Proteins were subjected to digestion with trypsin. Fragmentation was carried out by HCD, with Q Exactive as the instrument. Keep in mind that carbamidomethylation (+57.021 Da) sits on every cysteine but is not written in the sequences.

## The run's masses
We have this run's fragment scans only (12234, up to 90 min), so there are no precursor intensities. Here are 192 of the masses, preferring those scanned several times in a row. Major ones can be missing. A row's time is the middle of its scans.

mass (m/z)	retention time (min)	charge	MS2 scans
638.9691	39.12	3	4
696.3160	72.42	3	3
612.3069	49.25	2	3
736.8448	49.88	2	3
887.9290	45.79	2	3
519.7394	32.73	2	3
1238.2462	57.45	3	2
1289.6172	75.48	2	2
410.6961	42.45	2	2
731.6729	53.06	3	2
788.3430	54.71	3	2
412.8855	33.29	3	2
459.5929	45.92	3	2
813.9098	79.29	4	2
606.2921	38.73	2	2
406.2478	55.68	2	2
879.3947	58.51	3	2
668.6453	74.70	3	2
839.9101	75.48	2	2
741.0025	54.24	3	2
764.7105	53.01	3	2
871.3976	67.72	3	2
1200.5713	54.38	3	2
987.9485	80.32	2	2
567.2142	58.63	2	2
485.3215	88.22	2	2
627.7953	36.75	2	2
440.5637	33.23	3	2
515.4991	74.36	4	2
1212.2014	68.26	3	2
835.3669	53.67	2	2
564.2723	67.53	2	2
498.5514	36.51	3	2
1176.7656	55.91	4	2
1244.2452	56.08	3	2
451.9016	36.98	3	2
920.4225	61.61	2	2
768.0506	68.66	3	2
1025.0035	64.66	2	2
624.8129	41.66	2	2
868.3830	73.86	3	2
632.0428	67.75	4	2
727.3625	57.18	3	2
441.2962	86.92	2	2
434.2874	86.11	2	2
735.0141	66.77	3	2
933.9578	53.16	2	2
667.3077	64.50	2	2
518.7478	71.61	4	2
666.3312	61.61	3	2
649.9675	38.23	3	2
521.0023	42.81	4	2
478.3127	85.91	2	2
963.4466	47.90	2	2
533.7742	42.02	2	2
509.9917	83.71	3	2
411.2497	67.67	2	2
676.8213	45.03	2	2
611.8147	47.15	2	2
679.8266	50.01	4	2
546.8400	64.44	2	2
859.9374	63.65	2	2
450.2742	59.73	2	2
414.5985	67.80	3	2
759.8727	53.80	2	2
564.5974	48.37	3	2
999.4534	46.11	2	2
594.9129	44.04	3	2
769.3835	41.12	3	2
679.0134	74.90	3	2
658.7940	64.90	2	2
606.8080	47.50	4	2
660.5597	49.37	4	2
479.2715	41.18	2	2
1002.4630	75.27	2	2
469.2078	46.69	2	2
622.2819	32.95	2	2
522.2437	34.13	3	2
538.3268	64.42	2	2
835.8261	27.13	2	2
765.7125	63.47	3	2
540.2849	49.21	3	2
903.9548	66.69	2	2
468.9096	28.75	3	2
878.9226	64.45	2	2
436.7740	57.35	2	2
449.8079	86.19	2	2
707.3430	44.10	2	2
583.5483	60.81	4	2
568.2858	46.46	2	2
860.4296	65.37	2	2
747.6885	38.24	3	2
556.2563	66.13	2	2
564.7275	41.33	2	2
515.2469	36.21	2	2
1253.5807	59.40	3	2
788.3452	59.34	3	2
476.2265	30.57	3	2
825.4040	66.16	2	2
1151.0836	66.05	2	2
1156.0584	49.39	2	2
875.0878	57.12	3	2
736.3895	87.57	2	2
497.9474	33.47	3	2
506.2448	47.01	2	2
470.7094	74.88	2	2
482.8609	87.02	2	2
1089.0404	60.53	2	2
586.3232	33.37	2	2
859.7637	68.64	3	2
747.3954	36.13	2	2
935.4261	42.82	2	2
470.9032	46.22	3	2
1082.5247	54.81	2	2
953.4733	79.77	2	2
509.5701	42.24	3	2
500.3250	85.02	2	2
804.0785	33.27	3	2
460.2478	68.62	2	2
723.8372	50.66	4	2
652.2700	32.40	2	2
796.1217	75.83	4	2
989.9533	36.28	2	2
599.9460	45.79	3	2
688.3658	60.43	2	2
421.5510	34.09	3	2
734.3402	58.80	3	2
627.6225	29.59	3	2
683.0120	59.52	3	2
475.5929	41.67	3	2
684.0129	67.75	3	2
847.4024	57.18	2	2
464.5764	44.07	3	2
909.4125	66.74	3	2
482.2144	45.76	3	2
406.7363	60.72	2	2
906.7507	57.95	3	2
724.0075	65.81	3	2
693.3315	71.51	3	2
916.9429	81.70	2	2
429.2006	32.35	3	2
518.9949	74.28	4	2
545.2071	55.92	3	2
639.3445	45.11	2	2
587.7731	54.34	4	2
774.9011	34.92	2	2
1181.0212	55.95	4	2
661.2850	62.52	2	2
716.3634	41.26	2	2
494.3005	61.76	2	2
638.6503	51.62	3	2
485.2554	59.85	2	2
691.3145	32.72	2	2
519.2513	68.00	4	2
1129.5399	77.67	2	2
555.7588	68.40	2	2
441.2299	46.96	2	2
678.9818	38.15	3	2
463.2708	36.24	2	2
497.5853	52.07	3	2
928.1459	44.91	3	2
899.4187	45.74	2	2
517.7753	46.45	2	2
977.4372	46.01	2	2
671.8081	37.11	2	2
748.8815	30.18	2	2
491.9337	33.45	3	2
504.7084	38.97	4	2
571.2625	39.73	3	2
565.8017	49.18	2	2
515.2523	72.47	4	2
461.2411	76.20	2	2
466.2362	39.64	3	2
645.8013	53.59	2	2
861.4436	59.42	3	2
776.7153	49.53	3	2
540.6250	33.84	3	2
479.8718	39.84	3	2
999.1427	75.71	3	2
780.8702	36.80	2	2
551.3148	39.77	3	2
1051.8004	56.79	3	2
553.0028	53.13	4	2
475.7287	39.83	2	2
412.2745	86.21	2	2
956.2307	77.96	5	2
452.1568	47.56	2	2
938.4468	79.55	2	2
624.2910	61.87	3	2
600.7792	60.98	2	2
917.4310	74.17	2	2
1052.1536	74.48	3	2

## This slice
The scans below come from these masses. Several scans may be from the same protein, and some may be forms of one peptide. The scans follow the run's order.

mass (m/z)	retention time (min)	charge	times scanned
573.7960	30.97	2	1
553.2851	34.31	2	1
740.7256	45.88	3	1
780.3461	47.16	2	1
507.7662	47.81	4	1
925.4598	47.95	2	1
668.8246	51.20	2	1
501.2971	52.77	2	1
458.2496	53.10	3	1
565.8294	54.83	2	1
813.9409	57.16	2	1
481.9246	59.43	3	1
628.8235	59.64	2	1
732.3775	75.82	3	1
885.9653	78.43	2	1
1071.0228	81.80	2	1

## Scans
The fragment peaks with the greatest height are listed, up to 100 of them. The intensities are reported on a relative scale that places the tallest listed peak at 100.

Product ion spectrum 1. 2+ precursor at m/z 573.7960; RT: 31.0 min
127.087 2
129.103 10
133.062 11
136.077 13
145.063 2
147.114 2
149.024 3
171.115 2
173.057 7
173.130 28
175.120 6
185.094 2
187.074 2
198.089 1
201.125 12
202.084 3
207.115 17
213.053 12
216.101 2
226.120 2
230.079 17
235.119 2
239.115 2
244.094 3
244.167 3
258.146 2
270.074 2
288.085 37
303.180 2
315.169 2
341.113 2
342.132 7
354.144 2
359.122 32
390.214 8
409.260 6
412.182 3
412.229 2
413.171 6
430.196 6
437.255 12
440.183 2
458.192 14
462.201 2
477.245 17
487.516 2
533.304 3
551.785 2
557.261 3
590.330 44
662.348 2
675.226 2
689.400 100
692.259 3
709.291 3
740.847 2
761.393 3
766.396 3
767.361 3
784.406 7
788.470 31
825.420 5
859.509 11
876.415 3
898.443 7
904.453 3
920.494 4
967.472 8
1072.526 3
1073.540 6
Likeliest peptide: DGDAVVISSGAR 90%
Peaks accounted for: [(175.120, "y1"), (303.180, "y3"), (390.214, "y4"), (477.245, "y5"), (590.330, "y6"), (689.400, "y7"), (788.470, "y8"), (859.509, "y9"), (173.057, "b2"), (288.085, "b3"), (359.122, "b4"), (458.192, "b5"), (557.261, "b6"), (270.074, "b3-H2O"), (341.113, "b4-H2O"), (440.183, "b5-H2O"), (145.063, "a2"), (430.196, "a5"), (171.115, "internal AV"), (173.130, "internal IS-CO"), (187.074, "internal DA"), (198.089, "internal SGA-H2O"), (201.125, "internal IS"), (216.101, "internal SGA"), (244.094, "internal GDA")]

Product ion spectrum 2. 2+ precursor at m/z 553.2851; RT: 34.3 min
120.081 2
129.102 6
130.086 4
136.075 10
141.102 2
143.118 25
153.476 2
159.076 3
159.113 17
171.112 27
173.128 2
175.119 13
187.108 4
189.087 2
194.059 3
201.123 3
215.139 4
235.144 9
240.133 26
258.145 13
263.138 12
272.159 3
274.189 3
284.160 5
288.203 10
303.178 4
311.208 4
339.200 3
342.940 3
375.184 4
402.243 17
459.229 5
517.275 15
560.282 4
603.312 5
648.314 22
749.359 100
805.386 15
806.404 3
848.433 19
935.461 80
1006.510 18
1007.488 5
Likeliest peptide: VASVTMDQVR 99%
Peaks accounted for: [(175.119, "y1"), (274.189, "y2"), (402.243, "y3"), (517.275, "y4"), (648.314, "y5"), (749.359, "y6"), (375.184, "y6²⁺"), (848.433, "y7"), (935.461, "y8"), (1006.510, "y9"), (171.112, "b2"), (258.145, "b3"), (459.229, "y8-H2O²⁺"), (240.133, "b3-H2O"), (339.200, "b4-H2O"), (143.118, "a2"), (159.076, "internal AS"), (159.113, "internal SV-CO"), (173.128, "internal VT-CO"), (187.108, "internal SV"), (201.123, "internal VT")]

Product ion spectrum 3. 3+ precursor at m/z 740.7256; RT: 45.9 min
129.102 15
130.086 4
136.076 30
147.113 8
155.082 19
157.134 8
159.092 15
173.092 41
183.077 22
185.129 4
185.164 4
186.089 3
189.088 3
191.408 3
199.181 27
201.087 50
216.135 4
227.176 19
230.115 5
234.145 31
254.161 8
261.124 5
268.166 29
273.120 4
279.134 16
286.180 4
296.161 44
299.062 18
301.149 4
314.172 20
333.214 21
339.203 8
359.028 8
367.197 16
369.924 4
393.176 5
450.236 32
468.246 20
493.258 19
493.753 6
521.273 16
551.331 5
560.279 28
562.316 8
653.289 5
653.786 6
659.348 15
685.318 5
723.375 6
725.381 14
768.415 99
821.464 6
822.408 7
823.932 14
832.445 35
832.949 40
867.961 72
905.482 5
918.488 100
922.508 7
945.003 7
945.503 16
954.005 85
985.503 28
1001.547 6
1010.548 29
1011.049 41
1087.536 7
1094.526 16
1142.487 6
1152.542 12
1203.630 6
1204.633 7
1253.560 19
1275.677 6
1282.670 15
Likeliest peptide: EALATAQPRPVTPYYTQVSK 99%
Peaks accounted for: [(147.113, "y1"), (234.145, "y2"), (333.214, "y3"), (562.316, "y5"), (725.381, "y6"), (985.503, "y8"), (493.258, "y8²⁺"), (1282.670, "y11"), (768.415, "y13²⁺"), (832.445, "y14²⁺"), (867.961, "y15²⁺"), (918.488, "y16²⁺"), (954.005, "y17²⁺"), (1010.548, "y18²⁺"), (201.087, "b2"), (314.172, "b3"), (129.102, "y1-H2O"), (130.086, "y1-NH3"), (216.135, "y2-H2O"), (823.932, "y14-NH3²⁺"), (945.003, "y17-H2O²⁺"), (1001.547, "y18-H2O²⁺"), (183.077, "b2-H2O"), (296.161, "b3-H2O"), (367.197, "b4-H2O"), (468.246, "b5-H2O"), (173.092, "a2"), (286.180, "a3"), (157.134, "internal AL-CO"), (185.129, "internal AL"), (230.115, "internal TQ"), (254.161, "internal PR"), (261.124, "internal PY"), (301.149, "internal TAQ"), (393.176, "internal YTQ"), (551.331, "internal PRPVT"), (136.076, "imm. Y"), (832.949, "y14²⁺+i"), (1011.049, "y18²⁺+i")]

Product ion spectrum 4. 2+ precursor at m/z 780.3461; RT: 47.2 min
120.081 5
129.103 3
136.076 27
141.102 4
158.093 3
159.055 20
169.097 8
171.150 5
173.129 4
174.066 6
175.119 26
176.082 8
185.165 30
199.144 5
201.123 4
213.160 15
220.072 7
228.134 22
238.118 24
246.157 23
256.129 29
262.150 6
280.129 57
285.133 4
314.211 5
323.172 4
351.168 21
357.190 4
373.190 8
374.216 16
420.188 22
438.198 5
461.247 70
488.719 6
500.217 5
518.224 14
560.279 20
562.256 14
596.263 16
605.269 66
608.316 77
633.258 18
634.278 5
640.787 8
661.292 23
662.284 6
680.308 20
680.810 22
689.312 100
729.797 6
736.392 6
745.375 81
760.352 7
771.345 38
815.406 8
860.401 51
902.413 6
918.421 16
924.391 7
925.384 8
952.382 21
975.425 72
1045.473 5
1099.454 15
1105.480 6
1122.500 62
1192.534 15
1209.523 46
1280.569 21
Likeliest peptide: [Gln->pyro-Glu]-QAPASFDDHFSQAR 99%
Peaks accounted for: [(175.119, "y1"), (246.157, "y2"), (374.216, "y3"), (461.247, "y4"), (608.316, "y5"), (745.375, "y6"), (860.401, "y7"), (975.425, "y8"), (1122.500, "y9"), (1209.523, "y10"), (605.269, "y10²⁺"), (1280.569, "y11"), (640.787, "y11²⁺"), (689.312, "y12²⁺"), (280.129, "b3"), (351.168, "b4"), (438.198, "b5"), (952.382, "b9"), (1099.454, "b10"), (158.093, "y1-NH3"), (357.190, "y3-NH3"), (1105.480, "y9-NH3"), (596.263, "y10-H2O²⁺"), (680.308, "y12-H2O²⁺"), (420.188, "b5-H2O"), (323.172, "a4"), (924.391, "a9"), (771.345, "p-H2O²⁺"), (141.102, "internal AP-CO"), (169.097, "internal AP"), (238.118, "internal PAS-H2O"), (256.129, "internal PAS"), (285.133, "internal HF"), (518.224, "internal PASFD"), (120.081, "imm. F"), (680.810, "y12-H2O²⁺+i")]

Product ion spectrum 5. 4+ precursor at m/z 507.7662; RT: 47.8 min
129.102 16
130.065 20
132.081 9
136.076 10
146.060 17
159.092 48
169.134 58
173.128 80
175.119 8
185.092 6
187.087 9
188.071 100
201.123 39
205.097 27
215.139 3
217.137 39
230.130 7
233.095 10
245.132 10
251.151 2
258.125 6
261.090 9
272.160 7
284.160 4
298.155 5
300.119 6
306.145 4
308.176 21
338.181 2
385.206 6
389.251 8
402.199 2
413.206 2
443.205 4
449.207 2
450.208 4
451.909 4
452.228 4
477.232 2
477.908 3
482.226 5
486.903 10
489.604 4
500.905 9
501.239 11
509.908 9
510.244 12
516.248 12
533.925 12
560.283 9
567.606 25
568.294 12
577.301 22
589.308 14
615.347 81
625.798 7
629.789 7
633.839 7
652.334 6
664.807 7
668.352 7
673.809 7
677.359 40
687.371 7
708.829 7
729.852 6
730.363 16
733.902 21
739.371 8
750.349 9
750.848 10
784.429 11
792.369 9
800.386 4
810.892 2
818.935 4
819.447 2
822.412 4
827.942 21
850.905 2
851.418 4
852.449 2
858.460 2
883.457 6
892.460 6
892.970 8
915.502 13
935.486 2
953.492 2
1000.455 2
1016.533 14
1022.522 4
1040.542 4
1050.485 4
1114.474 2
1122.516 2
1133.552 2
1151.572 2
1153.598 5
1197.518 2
Likeliest peptide: LMESTLSLHTGKDPETIR 99%
Peaks accounted for: [(175.119, "y1"), (389.251, "y3"), (615.347, "y5"), (308.176, "y5²⁺"), (858.460, "y7"), (1016.533, "y9"), (1153.598, "y10"), (577.301, "y10²⁺"), (385.206, "y10³⁺"), (633.839, "y11²⁺"), (677.359, "y12²⁺"), (451.909, "y12³⁺"), (733.902, "y13²⁺"), (489.604, "y13³⁺"), (784.429, "y14²⁺"), (827.942, "y15²⁺"), (892.460, "y16²⁺"), (245.132, "b2"), (568.294, "y10-H2O²⁺"), (668.352, "y12-H2O²⁺"), (818.935, "y15-H2O²⁺"), (883.457, "y16-H2O²⁺"), (217.137, "a2"), (338.181, "internal SLH"), (402.199, "internal TGKD"), (892.970, "y16²⁺+i")]

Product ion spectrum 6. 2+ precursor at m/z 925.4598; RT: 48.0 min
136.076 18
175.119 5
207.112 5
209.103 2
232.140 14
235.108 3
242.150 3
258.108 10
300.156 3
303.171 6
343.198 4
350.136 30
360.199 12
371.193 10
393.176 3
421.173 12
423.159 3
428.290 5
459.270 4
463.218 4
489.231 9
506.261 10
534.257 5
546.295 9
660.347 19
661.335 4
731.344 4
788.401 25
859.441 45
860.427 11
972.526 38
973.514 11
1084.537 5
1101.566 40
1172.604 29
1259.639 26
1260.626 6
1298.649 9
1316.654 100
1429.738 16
Likeliest peptide: YADALGSAELAQNSVQGR 99%
Peaks accounted for: [(175.119, "y1"), (232.140, "y2"), (360.199, "y3"), (459.270, "y4"), (546.295, "y5"), (660.347, "y6"), (788.401, "y7"), (859.441, "y8"), (972.526, "y9"), (1101.566, "y10"), (1172.604, "y11"), (1259.639, "y12"), (1316.654, "y13"), (1429.738, "y14"), (235.108, "b2"), (350.136, "b3"), (421.173, "b4"), (534.257, "b5"), (1084.537, "y10-NH3"), (1298.649, "y13-H2O"), (731.344, "b8-H2O"), (207.112, "a2"), (393.176, "a4"), (506.261, "a5"), (242.150, "internal ALG"), (258.108, "internal ADA"), (300.156, "internal DAL"), (371.193, "internal ADAL"), (136.076, "imm. Y")]

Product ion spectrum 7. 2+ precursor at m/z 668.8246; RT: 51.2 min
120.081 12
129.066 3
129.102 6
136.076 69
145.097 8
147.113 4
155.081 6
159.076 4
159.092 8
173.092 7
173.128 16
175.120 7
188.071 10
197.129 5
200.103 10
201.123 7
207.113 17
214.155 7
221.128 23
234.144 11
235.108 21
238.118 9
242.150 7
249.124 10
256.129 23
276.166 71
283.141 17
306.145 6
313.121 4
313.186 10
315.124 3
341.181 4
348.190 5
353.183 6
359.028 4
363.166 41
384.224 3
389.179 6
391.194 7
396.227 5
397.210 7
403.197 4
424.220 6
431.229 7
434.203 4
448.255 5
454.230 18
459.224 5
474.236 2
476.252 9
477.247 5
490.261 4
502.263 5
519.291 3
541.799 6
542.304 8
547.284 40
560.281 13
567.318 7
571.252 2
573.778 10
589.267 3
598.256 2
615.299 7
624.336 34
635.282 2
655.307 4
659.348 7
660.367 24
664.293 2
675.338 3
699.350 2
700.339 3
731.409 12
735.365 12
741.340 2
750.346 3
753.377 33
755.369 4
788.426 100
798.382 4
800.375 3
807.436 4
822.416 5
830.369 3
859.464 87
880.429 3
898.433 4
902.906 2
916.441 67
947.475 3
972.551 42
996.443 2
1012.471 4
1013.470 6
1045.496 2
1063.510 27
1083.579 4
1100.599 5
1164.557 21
Likeliest peptide: ATTFYEGLGYSK 99%
Peaks accounted for: [(147.113, "y1"), (234.144, "y2"), (397.210, "y3"), (454.230, "y4"), (567.318, "y5"), (624.336, "y6"), (753.377, "y7"), (916.441, "y8"), (1063.510, "y9"), (1164.557, "y10"), (173.092, "b2"), (129.102, "y1-H2O"), (735.365, "y7-H2O"), (898.433, "y8-H2O"), (1045.496, "y9-H2O"), (573.778, "y10-H2O²⁺"), (155.081, "b2-H2O"), (256.129, "b3-H2O"), (403.197, "b4-H2O"), (145.097, "a2"), (120.081, "imm. F"), (136.076, "imm. Y")]
Further peaks fit a co-eluting peptide: YAQLAGALGVDTR, 2+, precursor 667.86. Ions: y1 175.120, b2 235.108, y2 276.166, b3 363.166, y3 391.194, b4 476.252, y4 490.261, b5 547.284, y6 660.367, y7 731.409, b8 788.426, y9 859.464, y10 972.551, y11 1100.599

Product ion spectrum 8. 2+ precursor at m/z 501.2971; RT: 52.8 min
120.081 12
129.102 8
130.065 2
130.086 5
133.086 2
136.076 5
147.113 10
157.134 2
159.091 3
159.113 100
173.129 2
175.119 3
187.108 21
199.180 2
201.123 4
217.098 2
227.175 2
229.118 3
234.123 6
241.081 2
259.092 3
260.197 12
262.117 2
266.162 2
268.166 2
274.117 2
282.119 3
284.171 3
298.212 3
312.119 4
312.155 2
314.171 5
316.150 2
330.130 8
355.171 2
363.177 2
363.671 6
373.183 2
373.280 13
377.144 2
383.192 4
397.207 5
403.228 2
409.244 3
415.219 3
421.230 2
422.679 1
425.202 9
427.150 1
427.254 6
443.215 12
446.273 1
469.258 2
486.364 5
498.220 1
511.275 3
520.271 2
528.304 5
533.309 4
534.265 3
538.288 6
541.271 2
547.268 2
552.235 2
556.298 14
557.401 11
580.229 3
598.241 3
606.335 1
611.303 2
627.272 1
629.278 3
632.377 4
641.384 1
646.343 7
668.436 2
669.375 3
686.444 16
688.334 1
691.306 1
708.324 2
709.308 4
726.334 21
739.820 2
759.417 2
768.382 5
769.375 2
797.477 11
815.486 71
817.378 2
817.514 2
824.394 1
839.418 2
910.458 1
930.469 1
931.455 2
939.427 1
Likeliest peptide: SVEEALLIK 99%
Peaks accounted for: [(147.113, "y1"), (260.197, "y2"), (373.280, "y3"), (486.364, "y4"), (557.401, "y5"), (686.444, "y6"), (815.486, "y7"), (187.108, "b2"), (316.150, "b3"), (129.102, "y1-H2O"), (130.086, "y1-NH3"), (668.436, "y6-H2O"), (797.477, "y7-H2O"), (498.220, "b5-H2O"), (611.303, "b6-H2O"), (159.113, "a2"), (199.180, "internal LL-CO"), (201.123, "internal VE-CO"), (227.175, "internal LL"), (229.118, "internal VE"), (241.081, "internal EE-H2O"), (259.092, "internal EE"), (298.212, "internal ALL"), (312.119, "internal EEA-H2O"), (314.171, "internal EAL"), (330.130, "internal EEA"), (427.254, "internal EALL"), (443.215, "internal EEAL")]
Further peaks fit a co-eluting peptide: NFDLTAIPCANHK, 3+, precursor 500.91. Ions: b2 262.117, y2 284.171, b3 377.144, y5 629.278, y6 726.334, y7 839.418, y8 910.458

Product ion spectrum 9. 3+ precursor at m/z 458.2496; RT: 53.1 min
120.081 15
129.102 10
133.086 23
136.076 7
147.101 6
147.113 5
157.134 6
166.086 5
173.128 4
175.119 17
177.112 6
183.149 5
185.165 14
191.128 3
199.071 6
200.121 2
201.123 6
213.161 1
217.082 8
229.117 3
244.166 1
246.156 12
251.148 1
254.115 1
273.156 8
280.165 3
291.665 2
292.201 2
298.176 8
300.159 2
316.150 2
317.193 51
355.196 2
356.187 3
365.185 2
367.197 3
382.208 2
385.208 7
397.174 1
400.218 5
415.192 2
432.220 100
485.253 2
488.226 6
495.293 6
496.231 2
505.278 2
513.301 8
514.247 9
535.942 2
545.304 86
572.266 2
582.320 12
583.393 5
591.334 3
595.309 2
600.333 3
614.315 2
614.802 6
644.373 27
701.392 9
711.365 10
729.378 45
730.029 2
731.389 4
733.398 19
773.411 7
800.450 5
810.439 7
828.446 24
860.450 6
Likeliest peptide: KSPSISEVIDAAR 90%
Peaks accounted for: [(175.119, "y1"), (246.156, "y2"), (317.193, "y3"), (432.220, "y4"), (545.304, "y5"), (273.156, "y5²⁺"), (644.373, "y6"), (773.411, "y7"), (860.450, "y8"), (400.218, "b4"), (513.301, "b5"), (600.333, "b6"), (729.378, "b7"), (828.446, "b8"), (415.192, "y4-NH3"), (614.315, "y12-NH3²⁺"), (382.208, "b4-H2O"), (495.293, "b5-H2O"), (582.320, "b6-H2O"), (291.665, "b6-H2O²⁺"), (711.365, "b7-H2O"), (356.187, "b7-H2O²⁺"), (810.439, "b8-H2O"), (800.450, "a8"), (173.128, "internal SI-CO"), (185.165, "internal VI-CO"), (199.071, "internal SE-H2O"), (201.123, "internal SI"), (213.161, "internal VI"), (217.082, "internal SE"), (229.117, "internal EV"), (280.165, "internal PSI-H2O"), (298.176, "internal PSI"), (316.150, "internal SEV"), (385.208, "internal SPSI"), (514.247, "internal PSISE")]

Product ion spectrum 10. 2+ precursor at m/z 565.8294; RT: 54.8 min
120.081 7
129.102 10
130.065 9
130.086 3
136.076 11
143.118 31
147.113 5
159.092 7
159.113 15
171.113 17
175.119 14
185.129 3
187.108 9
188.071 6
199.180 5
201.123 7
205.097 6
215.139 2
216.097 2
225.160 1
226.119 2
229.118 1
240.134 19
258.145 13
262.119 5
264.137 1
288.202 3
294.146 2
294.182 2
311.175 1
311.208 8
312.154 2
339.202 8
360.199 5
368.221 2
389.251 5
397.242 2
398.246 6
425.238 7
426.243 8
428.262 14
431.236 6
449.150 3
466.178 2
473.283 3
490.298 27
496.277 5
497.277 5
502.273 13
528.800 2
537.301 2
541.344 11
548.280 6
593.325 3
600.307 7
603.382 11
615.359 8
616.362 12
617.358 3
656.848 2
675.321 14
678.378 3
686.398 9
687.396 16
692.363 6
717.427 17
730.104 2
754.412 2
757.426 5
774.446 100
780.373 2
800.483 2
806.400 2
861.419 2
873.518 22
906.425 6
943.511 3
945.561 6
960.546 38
Likeliest peptide: GLSVGNITTLR 99%
Peaks accounted for: [(175.119, "y1"), (288.202, "y2"), (389.251, "y3"), (490.298, "y4"), (603.382, "y5"), (717.427, "y6"), (774.446, "y7"), (873.518, "y8"), (960.546, "y9"), (171.113, "b2"), (258.145, "b3"), (757.426, "y7-NH3"), (943.511, "y9-NH3"), (528.800, "y10-NH3²⁺"), (240.134, "b3-H2O"), (339.202, "b4-H2O"), (143.118, "a2"), (159.113, "internal SV-CO"), (187.108, "internal SV"), (201.123, "internal LS"), (215.139, "internal IT")]

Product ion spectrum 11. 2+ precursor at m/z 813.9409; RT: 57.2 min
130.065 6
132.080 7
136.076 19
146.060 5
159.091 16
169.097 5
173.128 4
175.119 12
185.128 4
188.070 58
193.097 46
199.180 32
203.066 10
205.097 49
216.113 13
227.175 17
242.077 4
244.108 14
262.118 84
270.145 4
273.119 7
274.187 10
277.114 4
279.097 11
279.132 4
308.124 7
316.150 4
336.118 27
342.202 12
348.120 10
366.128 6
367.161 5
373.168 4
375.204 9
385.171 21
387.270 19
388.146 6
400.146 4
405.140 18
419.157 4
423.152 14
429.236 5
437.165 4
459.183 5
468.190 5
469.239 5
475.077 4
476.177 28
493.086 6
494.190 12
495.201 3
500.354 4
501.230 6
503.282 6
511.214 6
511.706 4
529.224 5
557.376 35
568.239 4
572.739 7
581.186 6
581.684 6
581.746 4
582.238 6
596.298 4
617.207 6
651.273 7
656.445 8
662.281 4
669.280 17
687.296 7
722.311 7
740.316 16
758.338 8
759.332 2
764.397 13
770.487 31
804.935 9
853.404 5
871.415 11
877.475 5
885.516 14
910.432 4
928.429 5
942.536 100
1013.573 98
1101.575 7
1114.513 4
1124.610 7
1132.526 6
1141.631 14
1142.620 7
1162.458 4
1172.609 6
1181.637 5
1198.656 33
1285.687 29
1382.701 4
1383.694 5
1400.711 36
Likeliest peptide: LLDSGQAGDNVGLLVR 99%
Peaks accounted for: [(175.119, "y1"), (274.187, "y2"), (387.270, "y3"), (500.354, "y4"), (557.376, "y5"), (656.445, "y6"), (770.487, "y7"), (885.516, "y8"), (942.536, "y9"), (1013.573, "y10"), (1141.631, "y11"), (1198.656, "y12"), (1285.687, "y13"), (1400.711, "y14"), (227.175, "b2"), (342.202, "b3"), (429.236, "b4"), (1124.610, "y11-NH3"), (1181.637, "y12-NH3"), (1382.701, "y14-H2O"), (1383.694, "y14-NH3"), (596.298, "b6-H2O"), (199.180, "a2"), (804.935, "p-H2O²⁺"), (203.066, "internal DS"), (273.119, "internal SGQ"), (316.150, "internal LDS"), (373.168, "internal LDSG"), (388.146, "internal DSGQ")]

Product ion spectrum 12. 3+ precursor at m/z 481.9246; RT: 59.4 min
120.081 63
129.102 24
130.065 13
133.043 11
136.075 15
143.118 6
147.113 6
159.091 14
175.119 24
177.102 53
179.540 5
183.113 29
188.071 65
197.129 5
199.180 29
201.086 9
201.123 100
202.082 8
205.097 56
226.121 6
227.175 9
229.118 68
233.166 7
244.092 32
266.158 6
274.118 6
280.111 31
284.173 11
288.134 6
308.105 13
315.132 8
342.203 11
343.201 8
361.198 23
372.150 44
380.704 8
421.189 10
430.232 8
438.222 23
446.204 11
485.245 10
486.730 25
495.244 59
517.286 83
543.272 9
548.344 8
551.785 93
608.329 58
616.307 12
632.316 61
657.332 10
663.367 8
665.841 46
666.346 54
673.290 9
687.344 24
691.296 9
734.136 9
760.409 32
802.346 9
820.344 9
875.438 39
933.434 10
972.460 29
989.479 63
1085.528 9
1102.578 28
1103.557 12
Likeliest peptide: LDILNDKDGVWR 99%
Peaks accounted for: [(175.119, "y1"), (361.198, "y2"), (517.286, "y4"), (632.316, "y5"), (760.409, "y6"), (380.704, "y6²⁺"), (875.438, "y7"), (438.222, "y7²⁺"), (989.479, "y8"), (495.244, "y8²⁺"), (551.785, "y9²⁺"), (608.329, "y10²⁺"), (665.841, "y11²⁺"), (229.118, "b2"), (342.203, "b3"), (972.460, "y8-NH3"), (486.730, "y8-NH3²⁺"), (1085.528, "y9-NH3"), (543.272, "y9-NH3²⁺"), (657.332, "y11-NH3²⁺"), (666.346, "b6-H2O"), (201.123, "a2"), (199.180, "internal IL-CO"), (227.175, "internal IL"), (159.091, "imm. W")]

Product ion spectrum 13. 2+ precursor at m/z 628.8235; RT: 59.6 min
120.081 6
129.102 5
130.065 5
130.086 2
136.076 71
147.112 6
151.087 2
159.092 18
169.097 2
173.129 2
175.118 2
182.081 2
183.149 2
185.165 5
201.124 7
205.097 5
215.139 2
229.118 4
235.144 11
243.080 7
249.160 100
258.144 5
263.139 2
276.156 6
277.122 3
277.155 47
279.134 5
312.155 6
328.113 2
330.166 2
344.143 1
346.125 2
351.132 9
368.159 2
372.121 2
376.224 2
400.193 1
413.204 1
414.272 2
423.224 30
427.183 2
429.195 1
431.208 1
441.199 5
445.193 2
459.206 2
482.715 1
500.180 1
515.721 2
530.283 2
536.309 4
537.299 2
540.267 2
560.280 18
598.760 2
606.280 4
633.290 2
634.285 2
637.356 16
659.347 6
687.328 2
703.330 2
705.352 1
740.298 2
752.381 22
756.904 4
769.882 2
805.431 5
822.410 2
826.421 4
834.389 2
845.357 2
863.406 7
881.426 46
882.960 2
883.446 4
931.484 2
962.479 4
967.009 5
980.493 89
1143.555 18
Likeliest peptide: LYVEDTIFEK 99%
Peaks accounted for: [(147.112, "y1"), (276.156, "y2"), (423.224, "y3"), (536.309, "y4"), (637.356, "y5"), (752.381, "y6"), (881.426, "y7"), (980.493, "y8"), (1143.555, "y9"), (277.155, "b2"), (376.224, "b3"), (129.102, "y1-H2O"), (130.086, "y1-NH3"), (258.144, "y2-H2O"), (962.479, "y8-H2O"), (703.330, "b6-H2O"), (249.160, "a2"), (201.124, "internal VE-CO"), (215.139, "internal TI"), (229.118, "internal VE"), (235.144, "internal YV-CO"), (263.139, "internal YV"), (312.155, "internal DTI-H2O"), (328.113, "internal EDT-H2O"), (330.166, "internal DTI"), (344.143, "internal VED"), (346.125, "internal EDT"), (445.193, "internal VEDT"), (459.206, "internal EDTI"), (120.081, "imm. F"), (136.076, "imm. Y")]

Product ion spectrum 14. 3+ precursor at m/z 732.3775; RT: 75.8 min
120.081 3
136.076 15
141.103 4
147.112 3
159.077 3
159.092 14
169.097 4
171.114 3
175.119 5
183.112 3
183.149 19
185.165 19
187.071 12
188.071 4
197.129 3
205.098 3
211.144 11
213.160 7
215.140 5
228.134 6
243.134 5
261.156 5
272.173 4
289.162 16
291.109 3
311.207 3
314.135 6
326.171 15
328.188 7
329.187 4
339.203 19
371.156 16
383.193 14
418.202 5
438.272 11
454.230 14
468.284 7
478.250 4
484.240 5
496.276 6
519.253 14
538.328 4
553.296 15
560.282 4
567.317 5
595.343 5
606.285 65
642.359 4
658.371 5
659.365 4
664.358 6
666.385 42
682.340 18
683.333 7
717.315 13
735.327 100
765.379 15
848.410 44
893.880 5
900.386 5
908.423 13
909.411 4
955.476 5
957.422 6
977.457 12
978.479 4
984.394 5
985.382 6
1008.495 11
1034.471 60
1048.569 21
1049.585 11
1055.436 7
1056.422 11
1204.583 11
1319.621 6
Likeliest peptide: VIDPLGAPIDGLGEIESTENR 99%
Peaks accounted for: [(175.119, "y1"), (289.162, "y2"), (418.202, "y3"), (519.253, "y4"), (606.285, "y5"), (735.327, "y6"), (848.410, "y7"), (977.457, "y8"), (1034.471, "y9"), (1204.583, "y11"), (1319.621, "y12"), (765.379, "y14²⁺"), (213.160, "b2"), (328.188, "b3"), (538.328, "b5"), (595.343, "b6"), (666.385, "b7"), (1048.569, "b11"), (717.315, "y6-H2O"), (185.165, "a2"), (141.103, "internal AP-CO"), (159.077, "internal GE-CO"), (169.097, "internal AP"), (171.114, "internal LG"), (183.149, "internal PL-CO"), (187.071, "internal GE"), (211.144, "internal PL"), (215.140, "internal EI-CO"), (228.134, "internal GLG"), (243.134, "internal EI"), (326.171, "internal IDP"), (339.203, "internal PLGA"), (383.193, "internal DPLG"), (496.276, "internal PIDGL"), (553.296, "internal PIDGLG")]

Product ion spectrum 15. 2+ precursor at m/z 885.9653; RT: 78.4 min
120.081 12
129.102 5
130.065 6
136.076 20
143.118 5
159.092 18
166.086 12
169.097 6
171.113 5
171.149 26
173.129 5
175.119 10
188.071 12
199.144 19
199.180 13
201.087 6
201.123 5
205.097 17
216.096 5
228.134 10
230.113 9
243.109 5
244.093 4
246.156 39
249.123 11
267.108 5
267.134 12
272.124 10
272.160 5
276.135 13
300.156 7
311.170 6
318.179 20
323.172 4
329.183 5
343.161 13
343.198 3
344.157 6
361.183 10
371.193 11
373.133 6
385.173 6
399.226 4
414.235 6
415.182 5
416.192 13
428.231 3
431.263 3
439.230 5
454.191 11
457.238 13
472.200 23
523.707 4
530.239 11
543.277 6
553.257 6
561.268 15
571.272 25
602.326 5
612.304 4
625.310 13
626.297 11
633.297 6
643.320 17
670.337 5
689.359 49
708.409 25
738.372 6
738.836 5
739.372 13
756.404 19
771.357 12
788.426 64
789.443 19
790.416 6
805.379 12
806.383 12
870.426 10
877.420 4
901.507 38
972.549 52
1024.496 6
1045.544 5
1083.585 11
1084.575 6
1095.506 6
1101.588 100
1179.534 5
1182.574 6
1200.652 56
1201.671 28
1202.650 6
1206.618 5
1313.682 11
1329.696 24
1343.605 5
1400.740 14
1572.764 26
Likeliest peptide: VVGDAEVEAIVSQLDAR 99%
Peaks accounted for: [(175.119, "y1"), (246.156, "y2"), (361.183, "y3"), (602.326, "y5"), (689.359, "y6"), (788.426, "y7"), (901.507, "y8"), (972.549, "y9"), (1101.588, "y10"), (1200.652, "y11"), (1329.696, "y12"), (1400.740, "y13"), (199.144, "b2"), (371.193, "b4"), (571.272, "b6"), (670.337, "b7"), (870.426, "b9"), (344.157, "y3-NH3"), (457.238, "y4-NH3"), (1083.585, "y10-H2O"), (553.257, "b6-H2O"), (171.149, "a2"), (343.198, "a4"), (543.277, "a6"), (201.087, "internal AE"), (216.096, "internal SQ"), (244.093, "internal GDA"), (272.124, "internal VGD"), (300.156, "internal AEV"), (311.170, "internal SQL-H2O"), (329.183, "internal SQL"), (343.161, "internal VGDA"), (373.133, "internal GDAE"), (415.182, "internal DAEV")]

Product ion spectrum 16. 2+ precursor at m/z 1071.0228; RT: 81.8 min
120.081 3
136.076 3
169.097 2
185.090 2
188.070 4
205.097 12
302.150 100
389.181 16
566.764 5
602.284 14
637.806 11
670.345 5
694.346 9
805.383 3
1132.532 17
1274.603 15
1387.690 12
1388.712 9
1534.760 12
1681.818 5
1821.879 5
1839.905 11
Likeliest peptide: RVTTPDEFADAALFFASPW 99%
Peaks accounted for: [(205.097, "y1"), (302.150, "y2"), (389.181, "y3"), (670.345, "b6"), (1132.532, "b10"), (566.764, "b10²⁺"), (602.284, "b11²⁺"), (1274.603, "b12"), (637.806, "b12²⁺"), (1387.690, "b13"), (694.346, "b13²⁺"), (1534.760, "b14"), (1681.818, "b15"), (1839.905, "b17"), (1821.879, "b17-H2O"), (185.090, "internal SP"), (120.081, "imm. F")]

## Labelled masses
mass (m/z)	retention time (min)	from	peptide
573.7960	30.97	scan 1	DGDAVVISSGAR
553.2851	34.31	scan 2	VASVTMDQVR
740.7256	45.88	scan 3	EALATAQPRPVTPYYTQVSK
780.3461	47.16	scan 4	[Gln->pyro-Glu]-QAPASFDDHFSQAR
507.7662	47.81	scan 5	LMESTLSLHTGKDPETIR
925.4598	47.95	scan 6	YADALGSAELAQNSVQGR
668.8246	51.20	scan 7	ATTFYEGLGYSK
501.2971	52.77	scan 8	SVEEALLIK
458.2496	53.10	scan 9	KSPSISEVIDAAR
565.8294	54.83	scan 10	GLSVGNITTLR
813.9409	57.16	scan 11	LLDSGQAGDNVGLLVR
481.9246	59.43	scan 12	LDILNDKDGVWR
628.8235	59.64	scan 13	LYVEDTIFEK
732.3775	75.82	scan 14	VIDPLGAPIDGLGEIESTENR
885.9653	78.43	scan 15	VVGDAEVEAIVSQLDAR
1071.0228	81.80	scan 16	RVTTPDEFADAALFFASPW